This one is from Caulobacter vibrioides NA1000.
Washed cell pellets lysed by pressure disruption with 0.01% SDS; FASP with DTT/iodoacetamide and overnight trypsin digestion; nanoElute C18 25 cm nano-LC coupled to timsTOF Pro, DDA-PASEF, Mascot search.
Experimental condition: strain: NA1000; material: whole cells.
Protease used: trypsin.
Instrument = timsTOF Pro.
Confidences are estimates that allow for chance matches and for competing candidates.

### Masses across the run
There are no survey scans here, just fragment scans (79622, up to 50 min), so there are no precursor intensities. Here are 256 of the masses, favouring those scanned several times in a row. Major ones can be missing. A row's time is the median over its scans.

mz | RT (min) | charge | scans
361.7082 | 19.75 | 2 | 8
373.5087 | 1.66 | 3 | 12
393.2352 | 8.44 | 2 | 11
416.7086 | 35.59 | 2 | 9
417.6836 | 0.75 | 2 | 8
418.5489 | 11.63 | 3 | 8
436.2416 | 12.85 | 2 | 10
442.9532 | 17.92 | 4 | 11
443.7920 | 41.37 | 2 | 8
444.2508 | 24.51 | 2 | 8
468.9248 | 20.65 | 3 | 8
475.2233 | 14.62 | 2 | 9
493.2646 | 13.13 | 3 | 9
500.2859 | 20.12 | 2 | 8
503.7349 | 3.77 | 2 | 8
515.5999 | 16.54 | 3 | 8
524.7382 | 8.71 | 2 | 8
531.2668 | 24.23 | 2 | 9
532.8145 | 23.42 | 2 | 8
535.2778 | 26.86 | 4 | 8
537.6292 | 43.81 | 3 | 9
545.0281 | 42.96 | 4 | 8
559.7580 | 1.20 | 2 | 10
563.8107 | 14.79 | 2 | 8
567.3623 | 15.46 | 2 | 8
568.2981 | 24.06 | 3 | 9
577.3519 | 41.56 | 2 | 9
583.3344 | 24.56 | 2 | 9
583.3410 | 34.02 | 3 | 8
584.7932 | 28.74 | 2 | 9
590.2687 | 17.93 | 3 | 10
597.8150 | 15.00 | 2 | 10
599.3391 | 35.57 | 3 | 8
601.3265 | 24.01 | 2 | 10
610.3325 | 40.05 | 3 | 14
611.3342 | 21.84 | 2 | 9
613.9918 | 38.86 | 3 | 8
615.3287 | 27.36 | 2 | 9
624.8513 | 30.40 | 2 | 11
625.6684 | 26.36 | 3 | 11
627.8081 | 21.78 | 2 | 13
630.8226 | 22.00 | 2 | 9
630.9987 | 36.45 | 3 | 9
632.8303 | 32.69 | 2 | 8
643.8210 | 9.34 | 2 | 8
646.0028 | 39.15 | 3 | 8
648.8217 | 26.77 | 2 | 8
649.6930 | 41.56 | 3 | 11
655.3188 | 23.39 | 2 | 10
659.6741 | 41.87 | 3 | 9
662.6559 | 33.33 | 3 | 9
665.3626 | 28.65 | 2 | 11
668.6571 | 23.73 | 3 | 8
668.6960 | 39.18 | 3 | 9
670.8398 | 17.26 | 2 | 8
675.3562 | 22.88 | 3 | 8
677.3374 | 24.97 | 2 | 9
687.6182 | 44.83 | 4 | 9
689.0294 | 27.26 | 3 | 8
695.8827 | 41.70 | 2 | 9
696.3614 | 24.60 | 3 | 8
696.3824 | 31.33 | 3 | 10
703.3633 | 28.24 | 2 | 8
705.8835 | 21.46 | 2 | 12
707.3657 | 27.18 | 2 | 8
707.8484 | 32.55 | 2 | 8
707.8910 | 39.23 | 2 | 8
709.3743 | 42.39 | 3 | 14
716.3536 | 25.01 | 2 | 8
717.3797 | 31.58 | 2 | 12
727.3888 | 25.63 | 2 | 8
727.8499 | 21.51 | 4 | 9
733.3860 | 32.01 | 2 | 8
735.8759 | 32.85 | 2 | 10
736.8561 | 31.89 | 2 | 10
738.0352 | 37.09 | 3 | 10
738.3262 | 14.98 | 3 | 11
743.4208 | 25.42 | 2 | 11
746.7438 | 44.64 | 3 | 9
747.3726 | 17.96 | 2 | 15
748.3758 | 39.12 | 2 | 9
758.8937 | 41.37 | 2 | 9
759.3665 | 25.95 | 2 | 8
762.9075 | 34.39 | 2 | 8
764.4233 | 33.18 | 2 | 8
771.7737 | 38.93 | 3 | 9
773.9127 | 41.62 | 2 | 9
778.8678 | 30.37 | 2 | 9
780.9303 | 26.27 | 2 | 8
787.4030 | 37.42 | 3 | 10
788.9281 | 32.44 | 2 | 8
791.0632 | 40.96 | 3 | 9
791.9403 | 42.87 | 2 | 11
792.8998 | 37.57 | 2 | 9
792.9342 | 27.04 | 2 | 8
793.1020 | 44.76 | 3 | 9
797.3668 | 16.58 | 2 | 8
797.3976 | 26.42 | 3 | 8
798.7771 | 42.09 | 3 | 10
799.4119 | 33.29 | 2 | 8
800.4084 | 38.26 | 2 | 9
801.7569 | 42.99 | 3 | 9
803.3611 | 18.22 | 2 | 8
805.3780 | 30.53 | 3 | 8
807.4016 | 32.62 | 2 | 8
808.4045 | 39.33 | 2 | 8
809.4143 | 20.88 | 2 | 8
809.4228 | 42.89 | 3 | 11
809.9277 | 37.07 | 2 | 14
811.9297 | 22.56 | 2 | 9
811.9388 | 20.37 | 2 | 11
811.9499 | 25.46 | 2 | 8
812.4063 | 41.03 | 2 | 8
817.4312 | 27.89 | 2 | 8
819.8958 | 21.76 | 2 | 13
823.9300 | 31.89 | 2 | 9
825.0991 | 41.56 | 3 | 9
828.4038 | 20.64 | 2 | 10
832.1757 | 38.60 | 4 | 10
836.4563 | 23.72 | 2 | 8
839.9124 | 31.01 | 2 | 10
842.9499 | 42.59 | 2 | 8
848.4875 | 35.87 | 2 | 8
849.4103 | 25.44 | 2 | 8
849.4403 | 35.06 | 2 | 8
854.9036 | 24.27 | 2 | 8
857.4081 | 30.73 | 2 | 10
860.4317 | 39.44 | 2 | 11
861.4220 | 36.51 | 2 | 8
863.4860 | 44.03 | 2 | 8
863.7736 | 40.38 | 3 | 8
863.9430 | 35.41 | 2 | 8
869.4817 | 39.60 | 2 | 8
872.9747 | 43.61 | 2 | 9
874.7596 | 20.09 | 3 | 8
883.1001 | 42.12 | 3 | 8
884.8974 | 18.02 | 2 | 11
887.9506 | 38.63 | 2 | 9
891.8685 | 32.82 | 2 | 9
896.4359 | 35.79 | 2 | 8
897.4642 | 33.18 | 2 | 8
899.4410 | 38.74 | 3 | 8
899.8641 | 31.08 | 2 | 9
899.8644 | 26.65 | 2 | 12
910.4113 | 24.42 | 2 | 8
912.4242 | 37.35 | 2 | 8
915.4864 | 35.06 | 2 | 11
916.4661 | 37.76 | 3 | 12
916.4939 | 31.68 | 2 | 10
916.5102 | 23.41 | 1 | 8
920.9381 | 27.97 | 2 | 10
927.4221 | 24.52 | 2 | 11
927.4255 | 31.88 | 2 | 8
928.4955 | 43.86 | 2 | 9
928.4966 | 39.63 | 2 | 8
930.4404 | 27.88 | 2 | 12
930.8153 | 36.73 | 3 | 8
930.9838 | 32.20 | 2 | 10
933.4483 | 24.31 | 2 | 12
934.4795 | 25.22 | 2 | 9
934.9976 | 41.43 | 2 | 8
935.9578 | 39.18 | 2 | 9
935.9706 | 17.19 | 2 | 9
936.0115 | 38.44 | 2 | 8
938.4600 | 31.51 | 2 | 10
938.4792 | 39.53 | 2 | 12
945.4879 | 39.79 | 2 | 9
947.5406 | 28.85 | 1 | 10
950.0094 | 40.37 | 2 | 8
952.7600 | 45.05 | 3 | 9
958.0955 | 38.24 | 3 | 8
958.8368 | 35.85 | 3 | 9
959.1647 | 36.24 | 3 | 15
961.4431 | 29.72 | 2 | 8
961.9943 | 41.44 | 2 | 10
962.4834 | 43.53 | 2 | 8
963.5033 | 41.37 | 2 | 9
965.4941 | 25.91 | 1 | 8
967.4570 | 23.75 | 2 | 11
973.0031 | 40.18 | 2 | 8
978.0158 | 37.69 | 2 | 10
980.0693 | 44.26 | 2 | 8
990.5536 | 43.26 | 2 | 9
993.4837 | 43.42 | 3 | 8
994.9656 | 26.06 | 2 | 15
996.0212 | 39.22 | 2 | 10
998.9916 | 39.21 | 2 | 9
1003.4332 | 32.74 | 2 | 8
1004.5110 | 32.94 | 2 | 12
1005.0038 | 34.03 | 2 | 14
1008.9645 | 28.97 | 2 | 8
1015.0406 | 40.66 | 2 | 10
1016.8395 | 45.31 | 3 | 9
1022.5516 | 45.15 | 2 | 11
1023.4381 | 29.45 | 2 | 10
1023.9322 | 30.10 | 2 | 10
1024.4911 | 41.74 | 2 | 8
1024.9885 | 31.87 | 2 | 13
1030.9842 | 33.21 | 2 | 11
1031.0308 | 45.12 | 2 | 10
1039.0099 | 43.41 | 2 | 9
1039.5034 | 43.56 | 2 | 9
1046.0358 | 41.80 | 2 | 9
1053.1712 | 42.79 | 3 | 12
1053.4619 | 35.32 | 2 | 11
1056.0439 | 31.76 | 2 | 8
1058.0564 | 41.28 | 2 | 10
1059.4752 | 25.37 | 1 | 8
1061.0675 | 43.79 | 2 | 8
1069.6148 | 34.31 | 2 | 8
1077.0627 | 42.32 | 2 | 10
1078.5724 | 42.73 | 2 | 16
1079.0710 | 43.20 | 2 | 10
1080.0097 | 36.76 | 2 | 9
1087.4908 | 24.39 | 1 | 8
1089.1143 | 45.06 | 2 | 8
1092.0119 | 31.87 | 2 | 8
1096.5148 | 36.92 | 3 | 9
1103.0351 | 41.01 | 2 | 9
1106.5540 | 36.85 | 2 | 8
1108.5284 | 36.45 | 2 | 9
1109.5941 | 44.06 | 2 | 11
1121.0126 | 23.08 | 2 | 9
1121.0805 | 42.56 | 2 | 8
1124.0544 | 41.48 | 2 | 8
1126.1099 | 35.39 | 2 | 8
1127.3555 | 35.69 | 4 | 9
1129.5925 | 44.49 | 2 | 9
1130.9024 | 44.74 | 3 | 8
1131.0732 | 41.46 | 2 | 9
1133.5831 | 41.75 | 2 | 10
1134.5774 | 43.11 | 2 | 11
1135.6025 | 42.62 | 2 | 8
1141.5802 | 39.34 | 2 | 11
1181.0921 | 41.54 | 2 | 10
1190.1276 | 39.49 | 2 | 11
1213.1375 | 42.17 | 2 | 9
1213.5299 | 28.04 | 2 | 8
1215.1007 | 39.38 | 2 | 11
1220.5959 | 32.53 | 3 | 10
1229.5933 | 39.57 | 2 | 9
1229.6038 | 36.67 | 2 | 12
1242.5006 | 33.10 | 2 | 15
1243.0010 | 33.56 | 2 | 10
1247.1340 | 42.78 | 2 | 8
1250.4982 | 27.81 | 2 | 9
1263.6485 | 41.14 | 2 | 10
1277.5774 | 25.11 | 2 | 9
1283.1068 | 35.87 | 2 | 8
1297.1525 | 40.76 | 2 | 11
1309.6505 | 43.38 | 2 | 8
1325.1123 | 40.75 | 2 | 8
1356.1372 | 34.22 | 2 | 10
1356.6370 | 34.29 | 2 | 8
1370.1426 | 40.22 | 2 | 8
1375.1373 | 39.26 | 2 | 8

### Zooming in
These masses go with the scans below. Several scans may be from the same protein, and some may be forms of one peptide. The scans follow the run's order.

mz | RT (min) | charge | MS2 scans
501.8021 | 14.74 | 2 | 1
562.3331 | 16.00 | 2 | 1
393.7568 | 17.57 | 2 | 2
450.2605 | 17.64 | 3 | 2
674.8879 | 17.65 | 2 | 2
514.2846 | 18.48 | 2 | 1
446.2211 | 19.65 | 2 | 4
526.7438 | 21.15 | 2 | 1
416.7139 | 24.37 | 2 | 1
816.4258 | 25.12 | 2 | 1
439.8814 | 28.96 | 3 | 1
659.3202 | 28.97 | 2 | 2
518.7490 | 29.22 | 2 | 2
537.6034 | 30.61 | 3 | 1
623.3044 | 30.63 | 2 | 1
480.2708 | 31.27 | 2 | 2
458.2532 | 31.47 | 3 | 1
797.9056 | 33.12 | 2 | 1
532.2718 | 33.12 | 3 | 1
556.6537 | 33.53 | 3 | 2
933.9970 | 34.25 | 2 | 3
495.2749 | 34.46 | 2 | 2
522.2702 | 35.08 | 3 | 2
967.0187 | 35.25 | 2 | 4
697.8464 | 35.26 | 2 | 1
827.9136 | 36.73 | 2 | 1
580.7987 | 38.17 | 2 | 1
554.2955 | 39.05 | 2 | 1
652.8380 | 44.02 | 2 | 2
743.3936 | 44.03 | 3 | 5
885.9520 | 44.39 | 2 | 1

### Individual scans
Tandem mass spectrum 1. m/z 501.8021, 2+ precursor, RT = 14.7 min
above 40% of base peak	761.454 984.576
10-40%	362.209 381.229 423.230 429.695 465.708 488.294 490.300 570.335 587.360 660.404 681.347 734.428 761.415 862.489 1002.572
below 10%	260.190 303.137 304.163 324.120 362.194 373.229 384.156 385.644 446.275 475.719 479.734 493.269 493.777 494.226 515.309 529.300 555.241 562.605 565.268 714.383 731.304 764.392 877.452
Putative IDs:
* QITGLKSGAK 0.90
Protein: Large ribosomal subunit protein uL11 (rplK, B8H0P4)
Fragment annotation: {"y4": 362.209, "y5 +K": 490.300, "y7 +GL": 660.404, "y8 +T": 761.454, "y8²⁺": 381.229}

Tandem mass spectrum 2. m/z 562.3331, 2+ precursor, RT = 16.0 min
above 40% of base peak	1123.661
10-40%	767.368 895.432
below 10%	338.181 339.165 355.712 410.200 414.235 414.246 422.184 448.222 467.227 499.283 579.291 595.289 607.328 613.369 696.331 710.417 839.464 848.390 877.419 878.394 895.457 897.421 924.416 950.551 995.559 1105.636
Putative IDs:
* KREPPVLER 0.90
Protein: Phosphatidylglycerophosphate synthase (CCNA_01217, A0A0H3C8X4)
Fragment annotation: {"y5": 613.369, "y6 +P": 710.417, "y6²⁺": 355.712, "y7 +E": 839.464, "y8 +R": 995.559, "b3 +KRE": 414.246, "y4-NH3": 499.283, "precursor": 1123.661}

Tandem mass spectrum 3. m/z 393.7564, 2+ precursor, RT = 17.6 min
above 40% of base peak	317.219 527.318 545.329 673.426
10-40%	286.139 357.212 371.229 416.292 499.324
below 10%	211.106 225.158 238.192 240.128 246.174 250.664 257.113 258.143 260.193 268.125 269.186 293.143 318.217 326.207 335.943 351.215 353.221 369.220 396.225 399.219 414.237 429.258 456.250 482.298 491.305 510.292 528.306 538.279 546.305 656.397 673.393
Putative IDs:
* LKEVGLK 0.99
Protein: 4-hydroxy-3-methylbut-2-enyl diphosphate reductase (ispH, Q9A345)
Fragment annotation: {"y2 +LK": 260.193, "y3 +G": 317.219, "y4 +V": 416.292, "y5 +E": 545.329, "y6 +K": 673.426, "b3 +LKE": 371.229, "b5 +VG": 527.318, "y5-NH3": 528.306, "y6-NH3": 656.397, "b2-NH3": 225.158, "b3-H2O": 353.221, "b5-NH3": 510.292, "a5": 499.324, "int(KE)": 258.143, "int(EVG)": 286.139, "int(KEV)": 357.212, "int(KEVG)": 414.237}

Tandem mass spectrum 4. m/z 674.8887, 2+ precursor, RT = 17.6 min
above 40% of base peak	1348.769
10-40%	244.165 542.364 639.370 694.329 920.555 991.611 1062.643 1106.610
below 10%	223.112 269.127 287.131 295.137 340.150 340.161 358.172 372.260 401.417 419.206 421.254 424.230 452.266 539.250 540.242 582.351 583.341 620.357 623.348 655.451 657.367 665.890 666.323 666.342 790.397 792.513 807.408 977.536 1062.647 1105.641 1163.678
Putative IDs:
* ANTAAQHLGLKPK 0.99
Protein: Exopolyphosphatase (ppx1, A0A0H3C928)
Fragment annotation: {"y2 +PK": 244.165, "y3 +K": 372.260, "y5 +GL": 542.364, "y6 +L": 655.451, "y7 +H": 792.513, "y8 +Q": 920.555, "y9 +A": 991.611, "y10 +A": 1062.643, "y11 +T": 1163.678, "y11²⁺": 582.351, "y12²⁺ +N": 639.370, "b3 +ANT": 287.131, "b4 +A": 358.172, "b7 +AQH": 694.329, "b8 +L": 807.408, "y8-NH3²⁺": 452.266, "b3-H2O": 269.127, "b4-H2O": 340.161, "b6-H2O": 539.250, "b6-NH3": 540.242, "b8-NH3": 790.397, "precursor-H2O²⁺": 665.890, "precursor": 1348.769, "int(HLGL)": 421.254}

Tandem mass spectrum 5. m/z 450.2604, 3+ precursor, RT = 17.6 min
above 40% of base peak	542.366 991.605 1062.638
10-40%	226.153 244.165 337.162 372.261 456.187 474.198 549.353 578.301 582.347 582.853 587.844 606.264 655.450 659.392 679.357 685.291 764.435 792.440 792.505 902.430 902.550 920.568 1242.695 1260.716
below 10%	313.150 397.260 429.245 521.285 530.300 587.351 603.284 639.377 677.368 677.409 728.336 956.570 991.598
The same neutral mass as scan 4, at another charge and at about the same time. The peaks in common include that scan's y5, y6, y7, y8, y9, y10, y11²⁺ and y12²⁺.
Putative IDs:
* ANTAAQHLGLKPK 0.99
Protein: Exopolyphosphatase (ppx1, A0A0H3C928)
Fragment annotation: {"y2 +PK": 244.165, "y3 +K": 372.261, "y5 +GL": 542.366, "y6 +L": 655.450, "y7 +H": 792.505, "y8 +Q": 920.568, "y9 +A": 991.605, "y10 +A": 1062.638, "y11²⁺ +T": 582.347, "y12²⁺ +N": 639.377, "y12-NH3": 1260.716, "int(AQH)": 337.162, "y11²⁺ 13C": 582.853}

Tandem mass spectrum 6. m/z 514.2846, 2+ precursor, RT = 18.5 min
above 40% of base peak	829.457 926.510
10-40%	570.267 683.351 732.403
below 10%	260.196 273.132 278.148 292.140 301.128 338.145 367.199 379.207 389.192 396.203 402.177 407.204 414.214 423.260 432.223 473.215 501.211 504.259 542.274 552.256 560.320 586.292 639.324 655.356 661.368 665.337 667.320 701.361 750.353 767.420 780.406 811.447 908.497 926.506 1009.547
Putative IDs:
* TPPATHYLK 0.99
Protein: Large ribosomal subunit protein uL11 (rplK, B8H0P4)
Fragment annotation: {"y2 +LK": 260.196, "y3 +Y": 423.260, "y4 +H": 560.320, "y5 +T": 661.368, "y6 +A": 732.403, "y7 +P": 829.457, "y8 +P": 926.510, "b4": 367.199, "y7-H2O": 811.447, "y8-H2O": 908.497, "b3-H2O": 278.148, "b7-H2O": 750.353, "b8-H2O²⁺": 432.223, "int(HY)": 301.128, "int(THY)": 402.177, "int(PATH)": 407.204, "int(HYL)": 414.214, "int(ATHY)": 473.215, "int(PPATH)": 504.259, "int(PATHY)": 570.267, "int(PPATHY)": 667.320, "int(PATHYL)": 683.351}

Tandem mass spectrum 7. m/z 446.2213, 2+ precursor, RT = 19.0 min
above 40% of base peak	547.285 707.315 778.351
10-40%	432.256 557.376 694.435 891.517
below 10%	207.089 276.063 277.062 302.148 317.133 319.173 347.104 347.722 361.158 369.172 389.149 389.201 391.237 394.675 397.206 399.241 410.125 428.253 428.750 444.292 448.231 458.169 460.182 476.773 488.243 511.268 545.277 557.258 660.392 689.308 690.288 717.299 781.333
Putative IDs:
* LAC(+57.02)DLSGR 0.99
Protein: Exopolyphosphatase (ppx1, A0A0H3C928)
Fragment annotation: {"y3 +SGR": 319.173, "y4 +L": 432.256, "y5 +D": 547.285, "y6 +C(+57.02)": 707.315, "y7 +A": 778.351, "b4": 460.182, "y3-NH3": 302.148, "y6-H2O": 689.308, "y6-NH3": 690.288, "int(C(+57.02)D)": 276.063, "int(AC(+57.02)D)": 347.104, "int(C(+57.02)DL)": 389.149}

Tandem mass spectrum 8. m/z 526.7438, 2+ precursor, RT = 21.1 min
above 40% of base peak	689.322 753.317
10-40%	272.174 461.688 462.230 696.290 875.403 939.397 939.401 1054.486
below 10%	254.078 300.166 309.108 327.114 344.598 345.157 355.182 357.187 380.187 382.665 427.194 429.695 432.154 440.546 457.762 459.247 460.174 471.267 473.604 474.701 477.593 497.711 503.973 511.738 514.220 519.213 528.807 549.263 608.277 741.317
Putative IDs:
* IWGM(+15.99)SSAER 0.99
Protein: Phosphatidylglycerophosphate synthase (CCNA_01217, A0A0H3C8X4)
Fragment annotation: {"y4": 462.230, "y5 +S": 549.263, "y6 +M(+15.99)": 696.290, "y7 +G": 753.317, "y8 +W": 939.397, "b2 +IW": 300.166, "b3 +G": 357.187, "y7-CH4SO": 689.322, "y8-CH4SO": 875.403, "y8-NH3²⁺": 461.688, "a2": 272.174}

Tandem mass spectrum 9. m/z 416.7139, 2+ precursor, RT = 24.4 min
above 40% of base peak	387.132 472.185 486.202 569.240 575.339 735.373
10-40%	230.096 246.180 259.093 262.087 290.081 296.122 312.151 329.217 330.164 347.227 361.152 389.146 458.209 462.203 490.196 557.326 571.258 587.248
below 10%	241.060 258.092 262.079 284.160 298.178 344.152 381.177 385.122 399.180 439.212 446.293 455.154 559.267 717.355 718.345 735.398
Putative IDs:
* PC(+57.02)EVTVK 0.99
Protein: Nucleoside-diphosphate-sugar epimerase (CCNA_02942, A0A0H3CAD1)
Fragment annotation: {"y2 +VK": 246.180, "y3 +T": 347.227, "y4 +V": 446.293, "y5 +E": 575.339, "y6 +C(+57.02)": 735.373, "b2 +PC(+57.02)": 258.092, "b3 +E": 387.132, "b4 +V": 486.202, "b5 +T": 587.248, "y3-H2O": 329.217, "y5-H2O": 557.326, "y6-H2O": 717.355, "y6-NH3": 718.345, "b5-H2O": 569.240, "a2": 230.096, "a4": 458.209, "int(C(+57.02)E-CO)": 262.087, "int(C(+57.02)E)": 290.081, "int(EVT)": 330.164, "int(C(+57.02)EV)": 389.146, "int(C(+57.02)EVT)": 490.196}

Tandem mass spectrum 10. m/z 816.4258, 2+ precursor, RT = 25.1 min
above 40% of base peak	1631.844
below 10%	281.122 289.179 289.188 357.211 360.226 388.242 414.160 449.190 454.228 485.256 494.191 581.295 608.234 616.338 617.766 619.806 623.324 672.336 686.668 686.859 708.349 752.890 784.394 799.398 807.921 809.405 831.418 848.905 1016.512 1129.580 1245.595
Putative IDs:
* KMKDLNANDLEAAAK 0.50
* KMKDLNANDIEAAAK 0.50
The sequence fits with Ile and with Leu.
Protein: Large ribosomal subunit protein uL11 (rplK, B8H0P4)
Fragment annotation, taking the likeliest candidate: {"y3 +AAK": 289.188, "y4 +A": 360.226, "y8": 831.418, "y10 +NA": 1016.512, "y11 +L": 1129.580, "y13²⁺ +KD": 686.859, "b3 +KMK": 388.242, "b5 +DL": 616.338, "b12²⁺": 672.336, "b4-H2O": 485.256, "b7-NH3": 784.394, "precursor-NH3²⁺": 807.921, "precursor": 1631.844}

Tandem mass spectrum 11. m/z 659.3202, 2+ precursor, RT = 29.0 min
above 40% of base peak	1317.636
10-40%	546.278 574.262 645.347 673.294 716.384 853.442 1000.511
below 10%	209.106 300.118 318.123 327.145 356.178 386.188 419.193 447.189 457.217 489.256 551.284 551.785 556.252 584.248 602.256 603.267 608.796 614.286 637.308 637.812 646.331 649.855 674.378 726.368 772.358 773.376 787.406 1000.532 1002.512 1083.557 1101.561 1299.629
Putative IDs:
* TDTFHAVGGAWR 0.99
Protein: Exopolyphosphatase (ppx1, A0A0H3C928)
Fragment annotation: {"y4": 489.256, "y5 +G": 546.278, "y6 +V": 645.347, "y7 +A": 716.384, "y8 +H": 853.442, "y9 +F": 1000.511, "y10 +T": 1101.561, "y10²⁺": 551.284, "y11²⁺ +D": 608.796, "b5": 602.256, "b6 +A": 673.294, "b7 +V": 772.358, "y10-H2O": 1083.557, "b3-H2O": 300.118, "b4-H2O": 447.189, "b5-H2O": 584.248, "a5": 574.262, "precursor": 1317.636, "int(TFHA)": 457.217, "y10²⁺ 13C": 551.785}

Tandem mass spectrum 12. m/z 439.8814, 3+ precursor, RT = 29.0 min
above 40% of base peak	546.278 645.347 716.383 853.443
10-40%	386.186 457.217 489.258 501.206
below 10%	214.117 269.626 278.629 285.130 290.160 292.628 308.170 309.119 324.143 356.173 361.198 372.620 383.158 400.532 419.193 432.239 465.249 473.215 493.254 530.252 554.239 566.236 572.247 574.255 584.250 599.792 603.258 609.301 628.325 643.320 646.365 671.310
Same neutral mass as scan 11, at another charge and at about the same time. Recurring here: that scan's y4, y5, y6, y7 and y8.
Putative IDs:
* TDTFHAVGGAWR 0.99
Protein: Exopolyphosphatase (ppx1, A0A0H3C928)
Fragment annotation: {"y2 +WR": 361.198, "y3 +A": 432.239, "y4 +G": 489.258, "y5 +G": 546.278, "y6 +V": 645.347, "y7 +A": 716.383, "y8 +H": 853.443, "y6-NH3": 628.325, "y11-H2O²⁺": 599.792, "b5-H2O": 584.250, "b5-H2O²⁺": 292.628, "int(VGG)": 214.117, "int(HAV)": 308.170, "int(FHA)": 356.173, "int(TFHA)": 457.217, "int(DTFH)": 501.206}

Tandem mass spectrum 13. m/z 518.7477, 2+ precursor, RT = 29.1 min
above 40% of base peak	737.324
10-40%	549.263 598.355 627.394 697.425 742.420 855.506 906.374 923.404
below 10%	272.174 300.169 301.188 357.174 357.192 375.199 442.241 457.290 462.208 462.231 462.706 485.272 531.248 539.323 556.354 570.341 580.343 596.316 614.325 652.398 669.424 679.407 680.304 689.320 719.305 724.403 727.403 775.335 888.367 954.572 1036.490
Compared with scan 8, the neutral mass is about 15.99 Da lighter. The peaks in common include that scan's b2, b3, y4 and y5. Shifted by that mass: that scan's y6 to 680.304, y7 to 737.324, y8 to 923.404.
Putative IDs:
* IWGMSSAER 0.99
Protein: Phosphatidylglycerophosphate synthase (CCNA_01217, A0A0H3C8X4)
Fragment annotation: {"y3 +AER": 375.199, "y4 +S": 462.231, "y5 +S": 549.263, "y6 +M": 680.304, "y7 +G": 737.324, "y8 +W": 923.404, "y8²⁺": 462.208, "b2 +IW": 300.169, "b3 +G": 357.192, "y5-H2O": 531.248, "y8-NH3": 906.374, "a2": 272.174, "precursor": 1036.490}
Another precursor seems to contribute: KPTGTLVLDAVRPGK, charge 3, m/z 517.98; its peaks: y3 301.188, y4 457.290, b5 485.272, y5 556.354, b6 598.355, y6 627.394, b7 697.425, y7 742.420, y8 855.506, y9 954.572

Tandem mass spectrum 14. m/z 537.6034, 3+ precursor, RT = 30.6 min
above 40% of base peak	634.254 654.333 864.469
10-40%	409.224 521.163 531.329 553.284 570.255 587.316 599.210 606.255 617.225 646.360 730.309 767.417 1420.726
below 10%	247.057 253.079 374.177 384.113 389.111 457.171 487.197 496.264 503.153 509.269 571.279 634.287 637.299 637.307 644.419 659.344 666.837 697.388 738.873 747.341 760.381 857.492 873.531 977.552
Putative IDs:
* M(+15.99)SGDNILPITGSPHR 0.99
Protein: Nucleoside-diphosphate-sugar epimerase (CCNA_02942, A0A0H3CAD1)
Fragment annotation: {"y4": 496.264, "y5 +G": 553.284, "y6 +T": 654.333, "y7 +I": 767.417, "y8 +P": 864.469, "y9 +L": 977.552, "b5": 521.163, "b6 +I": 634.254, "b7 +L": 747.341, "y6-NH3": 637.307, "b4-H2O": 389.111, "b5-CH4SO": 457.171, "b5-H2O": 503.153, "b6-CH4SO": 570.255, "b6-NH3": 617.225, "b7-NH3": 730.309, "a6": 606.255}

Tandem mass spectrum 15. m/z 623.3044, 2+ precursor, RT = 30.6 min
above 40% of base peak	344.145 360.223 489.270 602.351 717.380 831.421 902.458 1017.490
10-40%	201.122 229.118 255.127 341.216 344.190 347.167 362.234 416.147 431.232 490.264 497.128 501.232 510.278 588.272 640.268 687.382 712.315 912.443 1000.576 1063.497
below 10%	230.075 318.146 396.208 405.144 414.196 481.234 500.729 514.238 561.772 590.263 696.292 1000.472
Putative IDs:
* DLN(+0.98)ANDLEAAAK 0.50
* DLN(+0.98)ANDIEAAAK 0.50
The sequence fits with Ile and with Leu.
Protein: Large ribosomal subunit protein uL11 (rplK, B8H0P4)
Fragment annotation, taking the likeliest candidate: {"y4": 360.223, "y5 +E": 489.270, "y6 +L": 602.351, "y7 +D": 717.380, "y8 +N": 831.421, "y9 +A": 902.458, "y10 +N(+0.98)": 1017.490, "b2 +DL": 229.118, "b3 +N(+0.98)": 344.145, "y10-NH3²⁺": 500.729, "a2": 201.122, "int(LN(+0.98)AN)": 414.196}

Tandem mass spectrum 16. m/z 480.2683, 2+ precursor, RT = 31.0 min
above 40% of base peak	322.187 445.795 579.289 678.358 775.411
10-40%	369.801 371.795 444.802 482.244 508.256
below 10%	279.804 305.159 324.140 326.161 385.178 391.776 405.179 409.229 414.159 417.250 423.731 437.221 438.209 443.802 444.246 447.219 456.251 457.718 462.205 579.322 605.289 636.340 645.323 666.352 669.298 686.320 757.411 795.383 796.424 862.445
Putative IDs:
* LAPVAADFR 0.99
Protein: Exopolyphosphatase (ppx1, A0A0H3C928)
Fragment annotation: {"y2 +FR": 322.187, "y3 +D": 437.221, "y4 +A": 508.256, "y5 +A": 579.289, "y6 +V": 678.358, "y7 +P": 775.411, "y8²⁺ +A": 423.731, "y2-NH3": 305.159, "y7-H2O": 757.411, "int(AADF)": 405.179}

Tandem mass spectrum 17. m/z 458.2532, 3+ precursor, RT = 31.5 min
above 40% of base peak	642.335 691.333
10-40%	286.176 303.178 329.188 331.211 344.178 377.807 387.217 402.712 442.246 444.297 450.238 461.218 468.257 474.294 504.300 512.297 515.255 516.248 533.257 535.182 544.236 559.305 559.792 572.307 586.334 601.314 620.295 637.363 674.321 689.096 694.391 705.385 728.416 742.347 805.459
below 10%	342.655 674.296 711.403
Putative IDs:
* ALAAELLASDKDR 0.90
Protein: Para-aminobenzoate synthetase component I (CCNA_03048, A0A0H3CAL9)
Fragment annotation: {"y5": 620.295, "y6 +A": 691.333, "y7²⁺ +L": 402.712, "y10²⁺ +AEL": 559.305, "y4-H2O": 515.255, "y4-NH3": 516.248, "y6-NH3": 674.321}

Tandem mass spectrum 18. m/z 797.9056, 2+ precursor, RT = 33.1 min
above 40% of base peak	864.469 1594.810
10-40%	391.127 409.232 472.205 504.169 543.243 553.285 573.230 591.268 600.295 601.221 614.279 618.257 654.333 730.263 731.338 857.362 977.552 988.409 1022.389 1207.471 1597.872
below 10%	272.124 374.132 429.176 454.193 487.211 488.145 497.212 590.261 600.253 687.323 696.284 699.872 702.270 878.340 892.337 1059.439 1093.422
Against scan 14, the neutral mass is about 15.99 Da lighter. Recurring here: scan 14's y5, y6, y8 and y9. Shifted by that mass: scan 14's b6 to 618.257, b7 to 731.338.
Putative IDs:
* MSGDNILPITGSPHR 0.90
Protein: Nucleoside-diphosphate-sugar epimerase (CCNA_02942, A0A0H3CAD1)
Fragment annotation: {"y3 +PHR": 409.232, "y5 +GS": 553.285, "y6 +T": 654.333, "y8 +PI": 864.469, "y9 +L": 977.552, "b4": 391.127, "b6 +NI": 618.257, "b7 +L": 731.338, "b5-NH3": 488.145, "a6": 590.261, "precursor": 1594.810, "int(SGDN)": 374.132}

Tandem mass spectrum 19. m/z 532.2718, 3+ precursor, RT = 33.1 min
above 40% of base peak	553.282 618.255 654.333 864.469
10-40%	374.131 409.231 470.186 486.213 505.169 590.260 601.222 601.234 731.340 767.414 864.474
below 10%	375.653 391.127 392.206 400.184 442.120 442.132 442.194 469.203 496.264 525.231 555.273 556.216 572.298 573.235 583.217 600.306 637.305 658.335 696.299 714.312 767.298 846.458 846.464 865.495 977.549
The same neutral mass as scan 18, at another charge and at about the same time. The peaks in common include that scan's b4, b6, b7, y3, y5, y6, y8 and y9.
Putative IDs:
* MSGDNILPITGSPHR 0.99
Protein: Nucleoside-diphosphate-sugar epimerase (CCNA_02942, A0A0H3CAD1)
Fragment annotation: {"y3 +PHR": 409.231, "y4 +S": 496.264, "y5 +G": 553.282, "y6 +T": 654.333, "y7 +I": 767.414, "y8 +P": 864.469, "y9 +L": 977.549, "b4": 391.127, "b5 +N": 505.169, "b6 +I": 618.255, "b7 +L": 731.340, "y3-NH3": 392.206, "y6-NH3": 637.305, "y8-H2O": 846.458, "b6-NH3": 601.234, "b7-NH3": 714.312, "a6": 590.260, "int(SGDN)": 374.131, "int(GDNI)": 400.184}

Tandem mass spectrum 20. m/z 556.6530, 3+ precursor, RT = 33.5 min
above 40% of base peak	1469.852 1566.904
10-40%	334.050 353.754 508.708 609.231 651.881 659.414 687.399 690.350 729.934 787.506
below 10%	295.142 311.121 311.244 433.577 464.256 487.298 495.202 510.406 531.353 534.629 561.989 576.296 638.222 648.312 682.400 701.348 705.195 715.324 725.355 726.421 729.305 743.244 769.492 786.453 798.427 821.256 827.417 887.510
Putative IDs:
* TPPATHYLKQITGLK 0.90
Protein: Large ribosomal subunit protein uL11 (rplK, B8H0P4)
Fragment annotation: {"y5": 531.353, "y6 +Q": 659.414, "y7 +K": 787.506, "y13": 1469.852, "y14 +P": 1566.904, "y7-H2O": 769.492, "y13-H2O²⁺": 726.421}

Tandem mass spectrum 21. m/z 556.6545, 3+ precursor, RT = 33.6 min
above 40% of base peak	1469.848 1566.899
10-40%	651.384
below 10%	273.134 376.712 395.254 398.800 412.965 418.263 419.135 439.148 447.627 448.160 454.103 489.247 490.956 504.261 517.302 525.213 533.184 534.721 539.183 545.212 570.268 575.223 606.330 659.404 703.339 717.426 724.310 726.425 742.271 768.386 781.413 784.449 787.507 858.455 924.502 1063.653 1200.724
Same precursor as scan 20 and at about the same time. Shared peaks include that scan's y6, y7, y13 and y14.
Putative IDs:
* TPPATHYLKQITGLK 0.99
Protein: Large ribosomal subunit protein uL11 (rplK, B8H0P4)
Fragment annotation: {"y4": 418.263, "y6 +QI": 659.404, "y7 +K": 787.507, "y9 +YL": 1063.653, "y10 +H": 1200.724, "y11²⁺ +T": 651.384, "y13 +PA": 1469.848, "y14 +P": 1566.899, "y13-H2O²⁺": 726.425, "int(PPATH)": 504.261, "int(PATHY)": 570.268}

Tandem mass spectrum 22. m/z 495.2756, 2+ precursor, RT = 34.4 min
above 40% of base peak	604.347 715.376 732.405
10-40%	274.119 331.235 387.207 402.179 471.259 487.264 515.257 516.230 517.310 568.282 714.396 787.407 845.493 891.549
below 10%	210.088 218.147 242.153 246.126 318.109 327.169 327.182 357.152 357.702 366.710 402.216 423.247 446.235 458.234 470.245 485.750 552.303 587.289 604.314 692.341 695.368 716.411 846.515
Putative IDs:
* GSIQSWLAK 0.99
Protein: Phosphatidylglycerophosphate synthase (CCNA_01217, A0A0H3C8X4)
Fragment annotation: {"y2 +AK": 218.147, "y3 +L": 331.235, "y4 +W": 517.310, "y5 +S": 604.347, "y6 +Q": 732.405, "y6²⁺": 366.710, "y7 +I": 845.493, "y7²⁺": 423.247, "y6-H2O": 714.396, "y6-NH3": 715.376, "y6-H2O²⁺": 357.702, "int(SW-CO)": 246.126, "int(SW)": 274.119, "int(QSW)": 402.179}

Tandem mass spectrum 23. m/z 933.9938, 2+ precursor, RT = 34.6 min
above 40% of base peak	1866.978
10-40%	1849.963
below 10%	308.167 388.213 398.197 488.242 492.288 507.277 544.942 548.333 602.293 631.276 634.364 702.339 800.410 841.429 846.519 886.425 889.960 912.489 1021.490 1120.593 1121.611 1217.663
Putative IDs:
* VESFANVHHLVSTVTAR 0.60
* something else 0.40
Protein: Para-aminobenzoate synthetase component I (CCNA_03048, A0A0H3CAL9), if the peptide is right
Fragment annotation: {"y6": 634.364, "y8 +LV": 846.519, "y9²⁺ +H": 492.288, "b9": 1021.490, "b6-NH3": 631.276, "precursor": 1866.978}

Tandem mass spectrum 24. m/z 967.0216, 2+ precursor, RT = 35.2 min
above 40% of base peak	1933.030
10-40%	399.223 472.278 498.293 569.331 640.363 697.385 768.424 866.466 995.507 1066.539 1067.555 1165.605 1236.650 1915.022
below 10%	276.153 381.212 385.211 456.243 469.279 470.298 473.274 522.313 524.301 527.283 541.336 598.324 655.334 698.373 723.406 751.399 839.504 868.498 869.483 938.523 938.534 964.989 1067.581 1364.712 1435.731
Putative IDs:
* IGVEVAQAVAEPEPAPVEK 0.99
Protein: Nucleoside-diphosphate-sugar epimerase (CCNA_02942, A0A0H3CAD1)
Fragment annotation: {"y2 +EK": 276.153, "y4 +PV": 472.278, "y6 +PA": 640.363, "y8 +PE": 866.466, "y9 +E": 995.507, "y10 +A": 1066.539, "y11 +V": 1165.605, "y12 +A": 1236.650, "y13 +Q": 1364.712, "y14 +A": 1435.731, "b4": 399.223, "b5 +V": 498.293, "b6 +A": 569.331, "b7 +Q": 697.385, "b8 +A": 768.424, "b10 +VA": 938.534, "b11 +E": 1067.581, "b4-H2O": 381.212, "b8-NH3": 751.399, "a5": 470.298, "a6": 541.336, "precursor": 1933.030, "int(GVEV)": 385.211}

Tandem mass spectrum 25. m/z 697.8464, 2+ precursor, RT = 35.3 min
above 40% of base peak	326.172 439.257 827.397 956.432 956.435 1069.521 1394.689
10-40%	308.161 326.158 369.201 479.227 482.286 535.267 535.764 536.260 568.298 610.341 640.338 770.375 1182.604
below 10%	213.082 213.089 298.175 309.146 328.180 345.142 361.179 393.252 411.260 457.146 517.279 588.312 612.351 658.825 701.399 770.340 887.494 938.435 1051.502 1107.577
Putative IDs:
* DPLIEGC(+57.02)GALGHR 0.99
Protein: Exopolyphosphatase (ppx1, A0A0H3C928)
Fragment annotation: {"y3 +GHR": 369.201, "y4 +L": 482.286, "y6 +GA": 610.341, "y7 +C(+57.02)": 770.375, "y8 +G": 827.397, "y9 +E": 956.435, "y10 +I": 1069.521, "y10²⁺": 535.267, "y11 +L": 1182.604, "y12²⁺ +P": 640.338, "b2 +DP": 213.089, "b3 +L": 326.172, "b4 +I": 439.257, "b5 +E": 568.298, "y9-H2O": 938.435, "y10-H2O": 1051.502, "b3-H2O": 308.161, "a3": 298.175, "a4": 411.260, "precursor": 1394.689, "y10²⁺ 13C": 535.764}

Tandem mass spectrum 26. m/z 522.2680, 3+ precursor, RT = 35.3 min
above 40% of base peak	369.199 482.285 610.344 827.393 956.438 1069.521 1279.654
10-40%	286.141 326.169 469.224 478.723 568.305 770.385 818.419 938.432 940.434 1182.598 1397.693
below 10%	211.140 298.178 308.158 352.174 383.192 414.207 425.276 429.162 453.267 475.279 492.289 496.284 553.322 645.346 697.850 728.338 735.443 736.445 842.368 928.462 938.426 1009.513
Against scan 25, the neutral mass is about 170.10 Da heavier. Shared peaks include scan 25's y3, y4, y6, y7, y8, y9, y10 and y11. Moved by the same mass: that scan's b2 to 383.192 (b4 here), b3 to 496.284 (b5 here).
Putative IDs:
* GLDPLIEGC(+57.02)GALGHR 0.99
Protein: Exopolyphosphatase (ppx1, A0A0H3C928)
Fragment annotation: {"y3 +GHR": 369.199, "y4 +L": 482.285, "y5 +A": 553.322, "y6 +G": 610.344, "y7 +C(+57.02)": 770.385, "y8 +G": 827.393, "y8²⁺": 414.207, "y9 +E": 956.438, "y9²⁺": 478.723, "y10 +I": 1069.521, "y11 +L": 1182.598, "y12 +P": 1279.654, "y13²⁺ +D": 697.850, "b3 +GLD": 286.141, "b4 +P": 383.192, "b5 +L": 496.284, "y3-NH3": 352.174, "y9-H2O": 938.426, "int(LDP)": 326.169}

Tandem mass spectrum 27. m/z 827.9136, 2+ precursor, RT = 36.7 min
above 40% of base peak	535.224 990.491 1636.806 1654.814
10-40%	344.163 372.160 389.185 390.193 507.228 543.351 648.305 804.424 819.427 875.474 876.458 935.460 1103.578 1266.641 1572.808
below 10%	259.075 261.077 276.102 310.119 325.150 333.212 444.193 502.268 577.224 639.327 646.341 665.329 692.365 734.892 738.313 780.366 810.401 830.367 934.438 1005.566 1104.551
Putative IDs:
* QM(+15.99)IYLDATC(+57.02)PLVSK 0.99
Protein: 4-hydroxy-3-methylbut-2-enyl diphosphate reductase (ispH, Q9A345)
Fragment annotation: {"y3 +VSK": 333.212, "y5 +PL": 543.351, "y7 +TC(+57.02)": 804.424, "y8 +A": 875.474, "y9 +D": 990.491, "y10 +L": 1103.578, "y11 +Y": 1266.641, "b2 +QM(+15.99)": 276.102, "b3 +I": 389.185, "b5 +YL": 665.329, "b6 +D": 780.366, "b2-NH3": 259.075, "b3-NH3": 372.160, "b4-NH3": 535.224, "b5-NH3": 648.305, "b8-H2O": 934.438, "precursor": 1654.814}

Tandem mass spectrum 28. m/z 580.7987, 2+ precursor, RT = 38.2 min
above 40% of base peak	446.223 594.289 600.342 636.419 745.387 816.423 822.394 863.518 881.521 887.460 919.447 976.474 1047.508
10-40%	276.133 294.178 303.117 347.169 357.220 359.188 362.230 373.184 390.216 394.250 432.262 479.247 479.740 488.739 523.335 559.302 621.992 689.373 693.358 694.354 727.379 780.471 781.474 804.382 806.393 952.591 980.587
Putative IDs:
* C(+57.02)LASTPWVAR 0.60
* something else 0.40
Protein: TraB/GumN family protein (CA606_11640, A0A290MLP6), if the peptide is right
Fragment annotation: {"y7": 816.423, "y8 +A": 887.460}
Another precursor seems to contribute: AGFAAWISPDK, charge 2, m/z 581.80; its peaks: b3 276.133, b4 347.169, y4 446.223, y6 745.387

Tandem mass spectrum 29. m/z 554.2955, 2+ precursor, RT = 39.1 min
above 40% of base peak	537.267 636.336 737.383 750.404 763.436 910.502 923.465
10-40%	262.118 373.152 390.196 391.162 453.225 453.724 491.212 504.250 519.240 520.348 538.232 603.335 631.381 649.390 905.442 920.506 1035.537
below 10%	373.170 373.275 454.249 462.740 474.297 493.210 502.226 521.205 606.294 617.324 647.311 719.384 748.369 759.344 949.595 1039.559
Putative IDs:
* AIWTVFNEK 0.99
Protein: Exopolyphosphatase (ppx1, A0A0H3C928)
Fragment annotation: {"y3 +NEK": 390.196, "y4 +F": 537.267, "y5 +V": 636.336, "y6 +T": 737.383, "y7 +W": 923.465, "y3-NH3": 373.170, "y7-H2O²⁺": 453.225, "y7-NH3²⁺": 453.724, "b4-H2O": 454.249, "int(FN)": 262.118, "int(FNE-H2O)": 373.152, "int(FNE)": 391.162}
Another precursor seems to contribute: ADGLFEVDLK, charge 2, m/z 553.79; its peaks: y5 603.335, y6 750.404, y8 920.506, y9 1035.537

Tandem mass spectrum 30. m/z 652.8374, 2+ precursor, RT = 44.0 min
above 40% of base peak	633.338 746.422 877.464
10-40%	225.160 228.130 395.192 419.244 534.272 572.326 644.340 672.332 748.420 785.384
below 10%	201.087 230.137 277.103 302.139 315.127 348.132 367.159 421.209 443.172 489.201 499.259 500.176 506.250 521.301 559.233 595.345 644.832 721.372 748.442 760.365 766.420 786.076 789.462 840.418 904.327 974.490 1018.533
Putative IDs:
* AENLMIVDLMR 0.99
Protein: Para-aminobenzoate synthetase component I (CCNA_03048, A0A0H3CAL9)
Fragment annotation: {"y3 +LMR": 419.244, "y4 +D": 534.272, "y5 +V": 633.338, "y6 +I": 746.422, "y7 +M": 877.464, "b2 +AE": 201.087, "b3 +N": 315.127, "b6 +LMI": 672.332, "a6": 644.340}

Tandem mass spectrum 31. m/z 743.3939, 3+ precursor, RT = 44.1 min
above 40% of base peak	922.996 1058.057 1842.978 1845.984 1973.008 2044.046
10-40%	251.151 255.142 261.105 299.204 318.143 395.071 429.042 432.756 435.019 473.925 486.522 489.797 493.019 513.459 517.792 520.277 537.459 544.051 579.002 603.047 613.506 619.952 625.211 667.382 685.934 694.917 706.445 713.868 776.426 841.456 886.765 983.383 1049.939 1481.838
Putative IDs:
* LAAEYEAFQDLIEPLPRPR 0.90
Protein: Nucleoside-diphosphate-sugar epimerase (CCNA_02942, A0A0H3CAD1)
Fragment annotation: {"y7²⁺": 432.756, "y11²⁺": 667.382, "y16": 1973.008, "y17 +A": 2044.046, "y2-NH3": 255.142}

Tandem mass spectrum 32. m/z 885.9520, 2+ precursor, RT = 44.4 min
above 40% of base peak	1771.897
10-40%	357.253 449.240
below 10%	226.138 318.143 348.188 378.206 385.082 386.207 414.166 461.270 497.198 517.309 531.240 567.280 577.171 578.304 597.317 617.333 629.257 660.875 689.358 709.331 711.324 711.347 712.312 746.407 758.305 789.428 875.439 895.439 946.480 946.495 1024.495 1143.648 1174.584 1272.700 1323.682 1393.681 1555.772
Putative IDs: unidentified
Several fragments fit a peptide of similar m/z: TIYAFDLAEDGLLSNK, charge 2, m/z 885.45; its peaks: y3 348.188, b4 449.240, y4 461.270, y7 746.407, y9 946.480, b9 1024.495, y14 1555.772

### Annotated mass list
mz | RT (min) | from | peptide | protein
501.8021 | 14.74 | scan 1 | QITGLKSGAK | rplK
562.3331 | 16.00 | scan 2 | KREPPVLER | Phosphatidylglycerophosphate synthase (A0A0H3C8X4)
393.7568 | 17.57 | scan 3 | LKEVGLK | ispH
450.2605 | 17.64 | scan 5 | ANTAAQHLGLKPK | ppx1
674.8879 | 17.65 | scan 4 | ANTAAQHLGLKPK | ppx1
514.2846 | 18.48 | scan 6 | TPPATHYLK | rplK
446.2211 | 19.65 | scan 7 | LAC(+57.02)DLSGR | ppx1
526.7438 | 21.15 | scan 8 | IWGM(+15.99)SSAER | Phosphatidylglycerophosphate synthase (A0A0H3C8X4)
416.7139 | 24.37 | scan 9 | PC(+57.02)EVTVK | Nucleoside-diphosphate-sugar epimerase (A0A0H3CAD1)
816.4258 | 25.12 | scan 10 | KMKDLNANDLEAAAK (I or L uncertain) | rplK
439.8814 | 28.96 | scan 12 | TDTFHAVGGAWR | ppx1
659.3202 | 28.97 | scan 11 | TDTFHAVGGAWR | ppx1
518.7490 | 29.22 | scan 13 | IWGMSSAER | Phosphatidylglycerophosphate synthase (A0A0H3C8X4)
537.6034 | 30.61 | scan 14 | M(+15.99)SGDNILPITGSPHR | Nucleoside-diphosphate-sugar epimerase (A0A0H3CAD1)
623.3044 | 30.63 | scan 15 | DLN(+0.98)ANDLEAAAK (I or L uncertain) | rplK
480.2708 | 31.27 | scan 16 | LAPVAADFR | ppx1
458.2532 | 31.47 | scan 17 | ALAAELLASDKDR | Para-aminobenzoate synthetase component I (A0A0H3CAL9)
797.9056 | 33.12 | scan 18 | MSGDNILPITGSPHR | Nucleoside-diphosphate-sugar epimerase (A0A0H3CAD1)
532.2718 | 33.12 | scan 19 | MSGDNILPITGSPHR | Nucleoside-diphosphate-sugar epimerase (A0A0H3CAD1)
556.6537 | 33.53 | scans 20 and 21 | TPPATHYLKQITGLK | rplK
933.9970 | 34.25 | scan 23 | VESFANVHHLVSTVTAR (uncertain) | Para-aminobenzoate synthetase component I (A0A0H3CAL9), if the peptide is right
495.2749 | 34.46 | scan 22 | GSIQSWLAK | Phosphatidylglycerophosphate synthase (A0A0H3C8X4)
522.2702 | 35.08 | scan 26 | GLDPLIEGC(+57.02)GALGHR | ppx1
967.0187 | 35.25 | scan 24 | IGVEVAQAVAEPEPAPVEK | Nucleoside-diphosphate-sugar epimerase (A0A0H3CAD1)
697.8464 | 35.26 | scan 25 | DPLIEGC(+57.02)GALGHR | ppx1
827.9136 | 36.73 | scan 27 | QM(+15.99)IYLDATC(+57.02)PLVSK | ispH
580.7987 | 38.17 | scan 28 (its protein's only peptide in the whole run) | C(+57.02)LASTPWVAR (uncertain) | TraB/GumN family protein (A0A290MLP6), if the peptide is right (rests on one peptide)
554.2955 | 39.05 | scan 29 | AIWTVFNEK | ppx1
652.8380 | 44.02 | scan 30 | AENLMIVDLMR | Para-aminobenzoate synthetase component I (A0A0H3CAL9)
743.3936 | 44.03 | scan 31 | LAAEYEAFQDLIEPLPRPR | Nucleoside-diphosphate-sugar epimerase (A0A0H3CAD1)
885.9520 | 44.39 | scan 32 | unknown | -

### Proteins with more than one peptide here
- Scans 1, 6, 10, 15, 20 and 21: 5 peptides of Large ribosomal subunit protein uL11 (rplK, B8H0P4). These scans cover residues 73-91 and 113-127 of its 143 residues.
- Scans 2, 8, 13 and 22: 3 peptides of Phosphatidylglycerophosphate synthase (CCNA_01217, A0A0H3C8X4). These scans cover residues 21-29, 131-139 and 367-375 of its 375 residues.
- Scans 3 and 27: 2 peptides of 4-hydroxy-3-methylbut-2-enyl diphosphate reductase (ispH, Q9A345). These scans cover residues 98-111 and 239-245 of its 319 residues.
- Scans 4, 5, 7, 11, 12, 16, 25, 26 and 29: 7 peptides of Exopolyphosphatase (ppx1, A0A0H3C928). These scans cover residues 30-38, 190-210, 307-321, 438-445 and 483-495 of its 499 residues.
- Scans 9, 14, 18, 19, 24 and 31: 4 peptides of Nucleoside-diphosphate-sugar epimerase (CCNA_02942, A0A0H3CAD1). These scans cover residues 42-48, 138-152, 158-176 and 333-351 of its 389 residues.
- Scans 17 and 30: 2 peptides of Para-aminobenzoate synthetase component I (CCNA_03048, A0A0H3CAL9). These scans cover residues 356-379 of its 524 residues. Scan 23 may belong here too.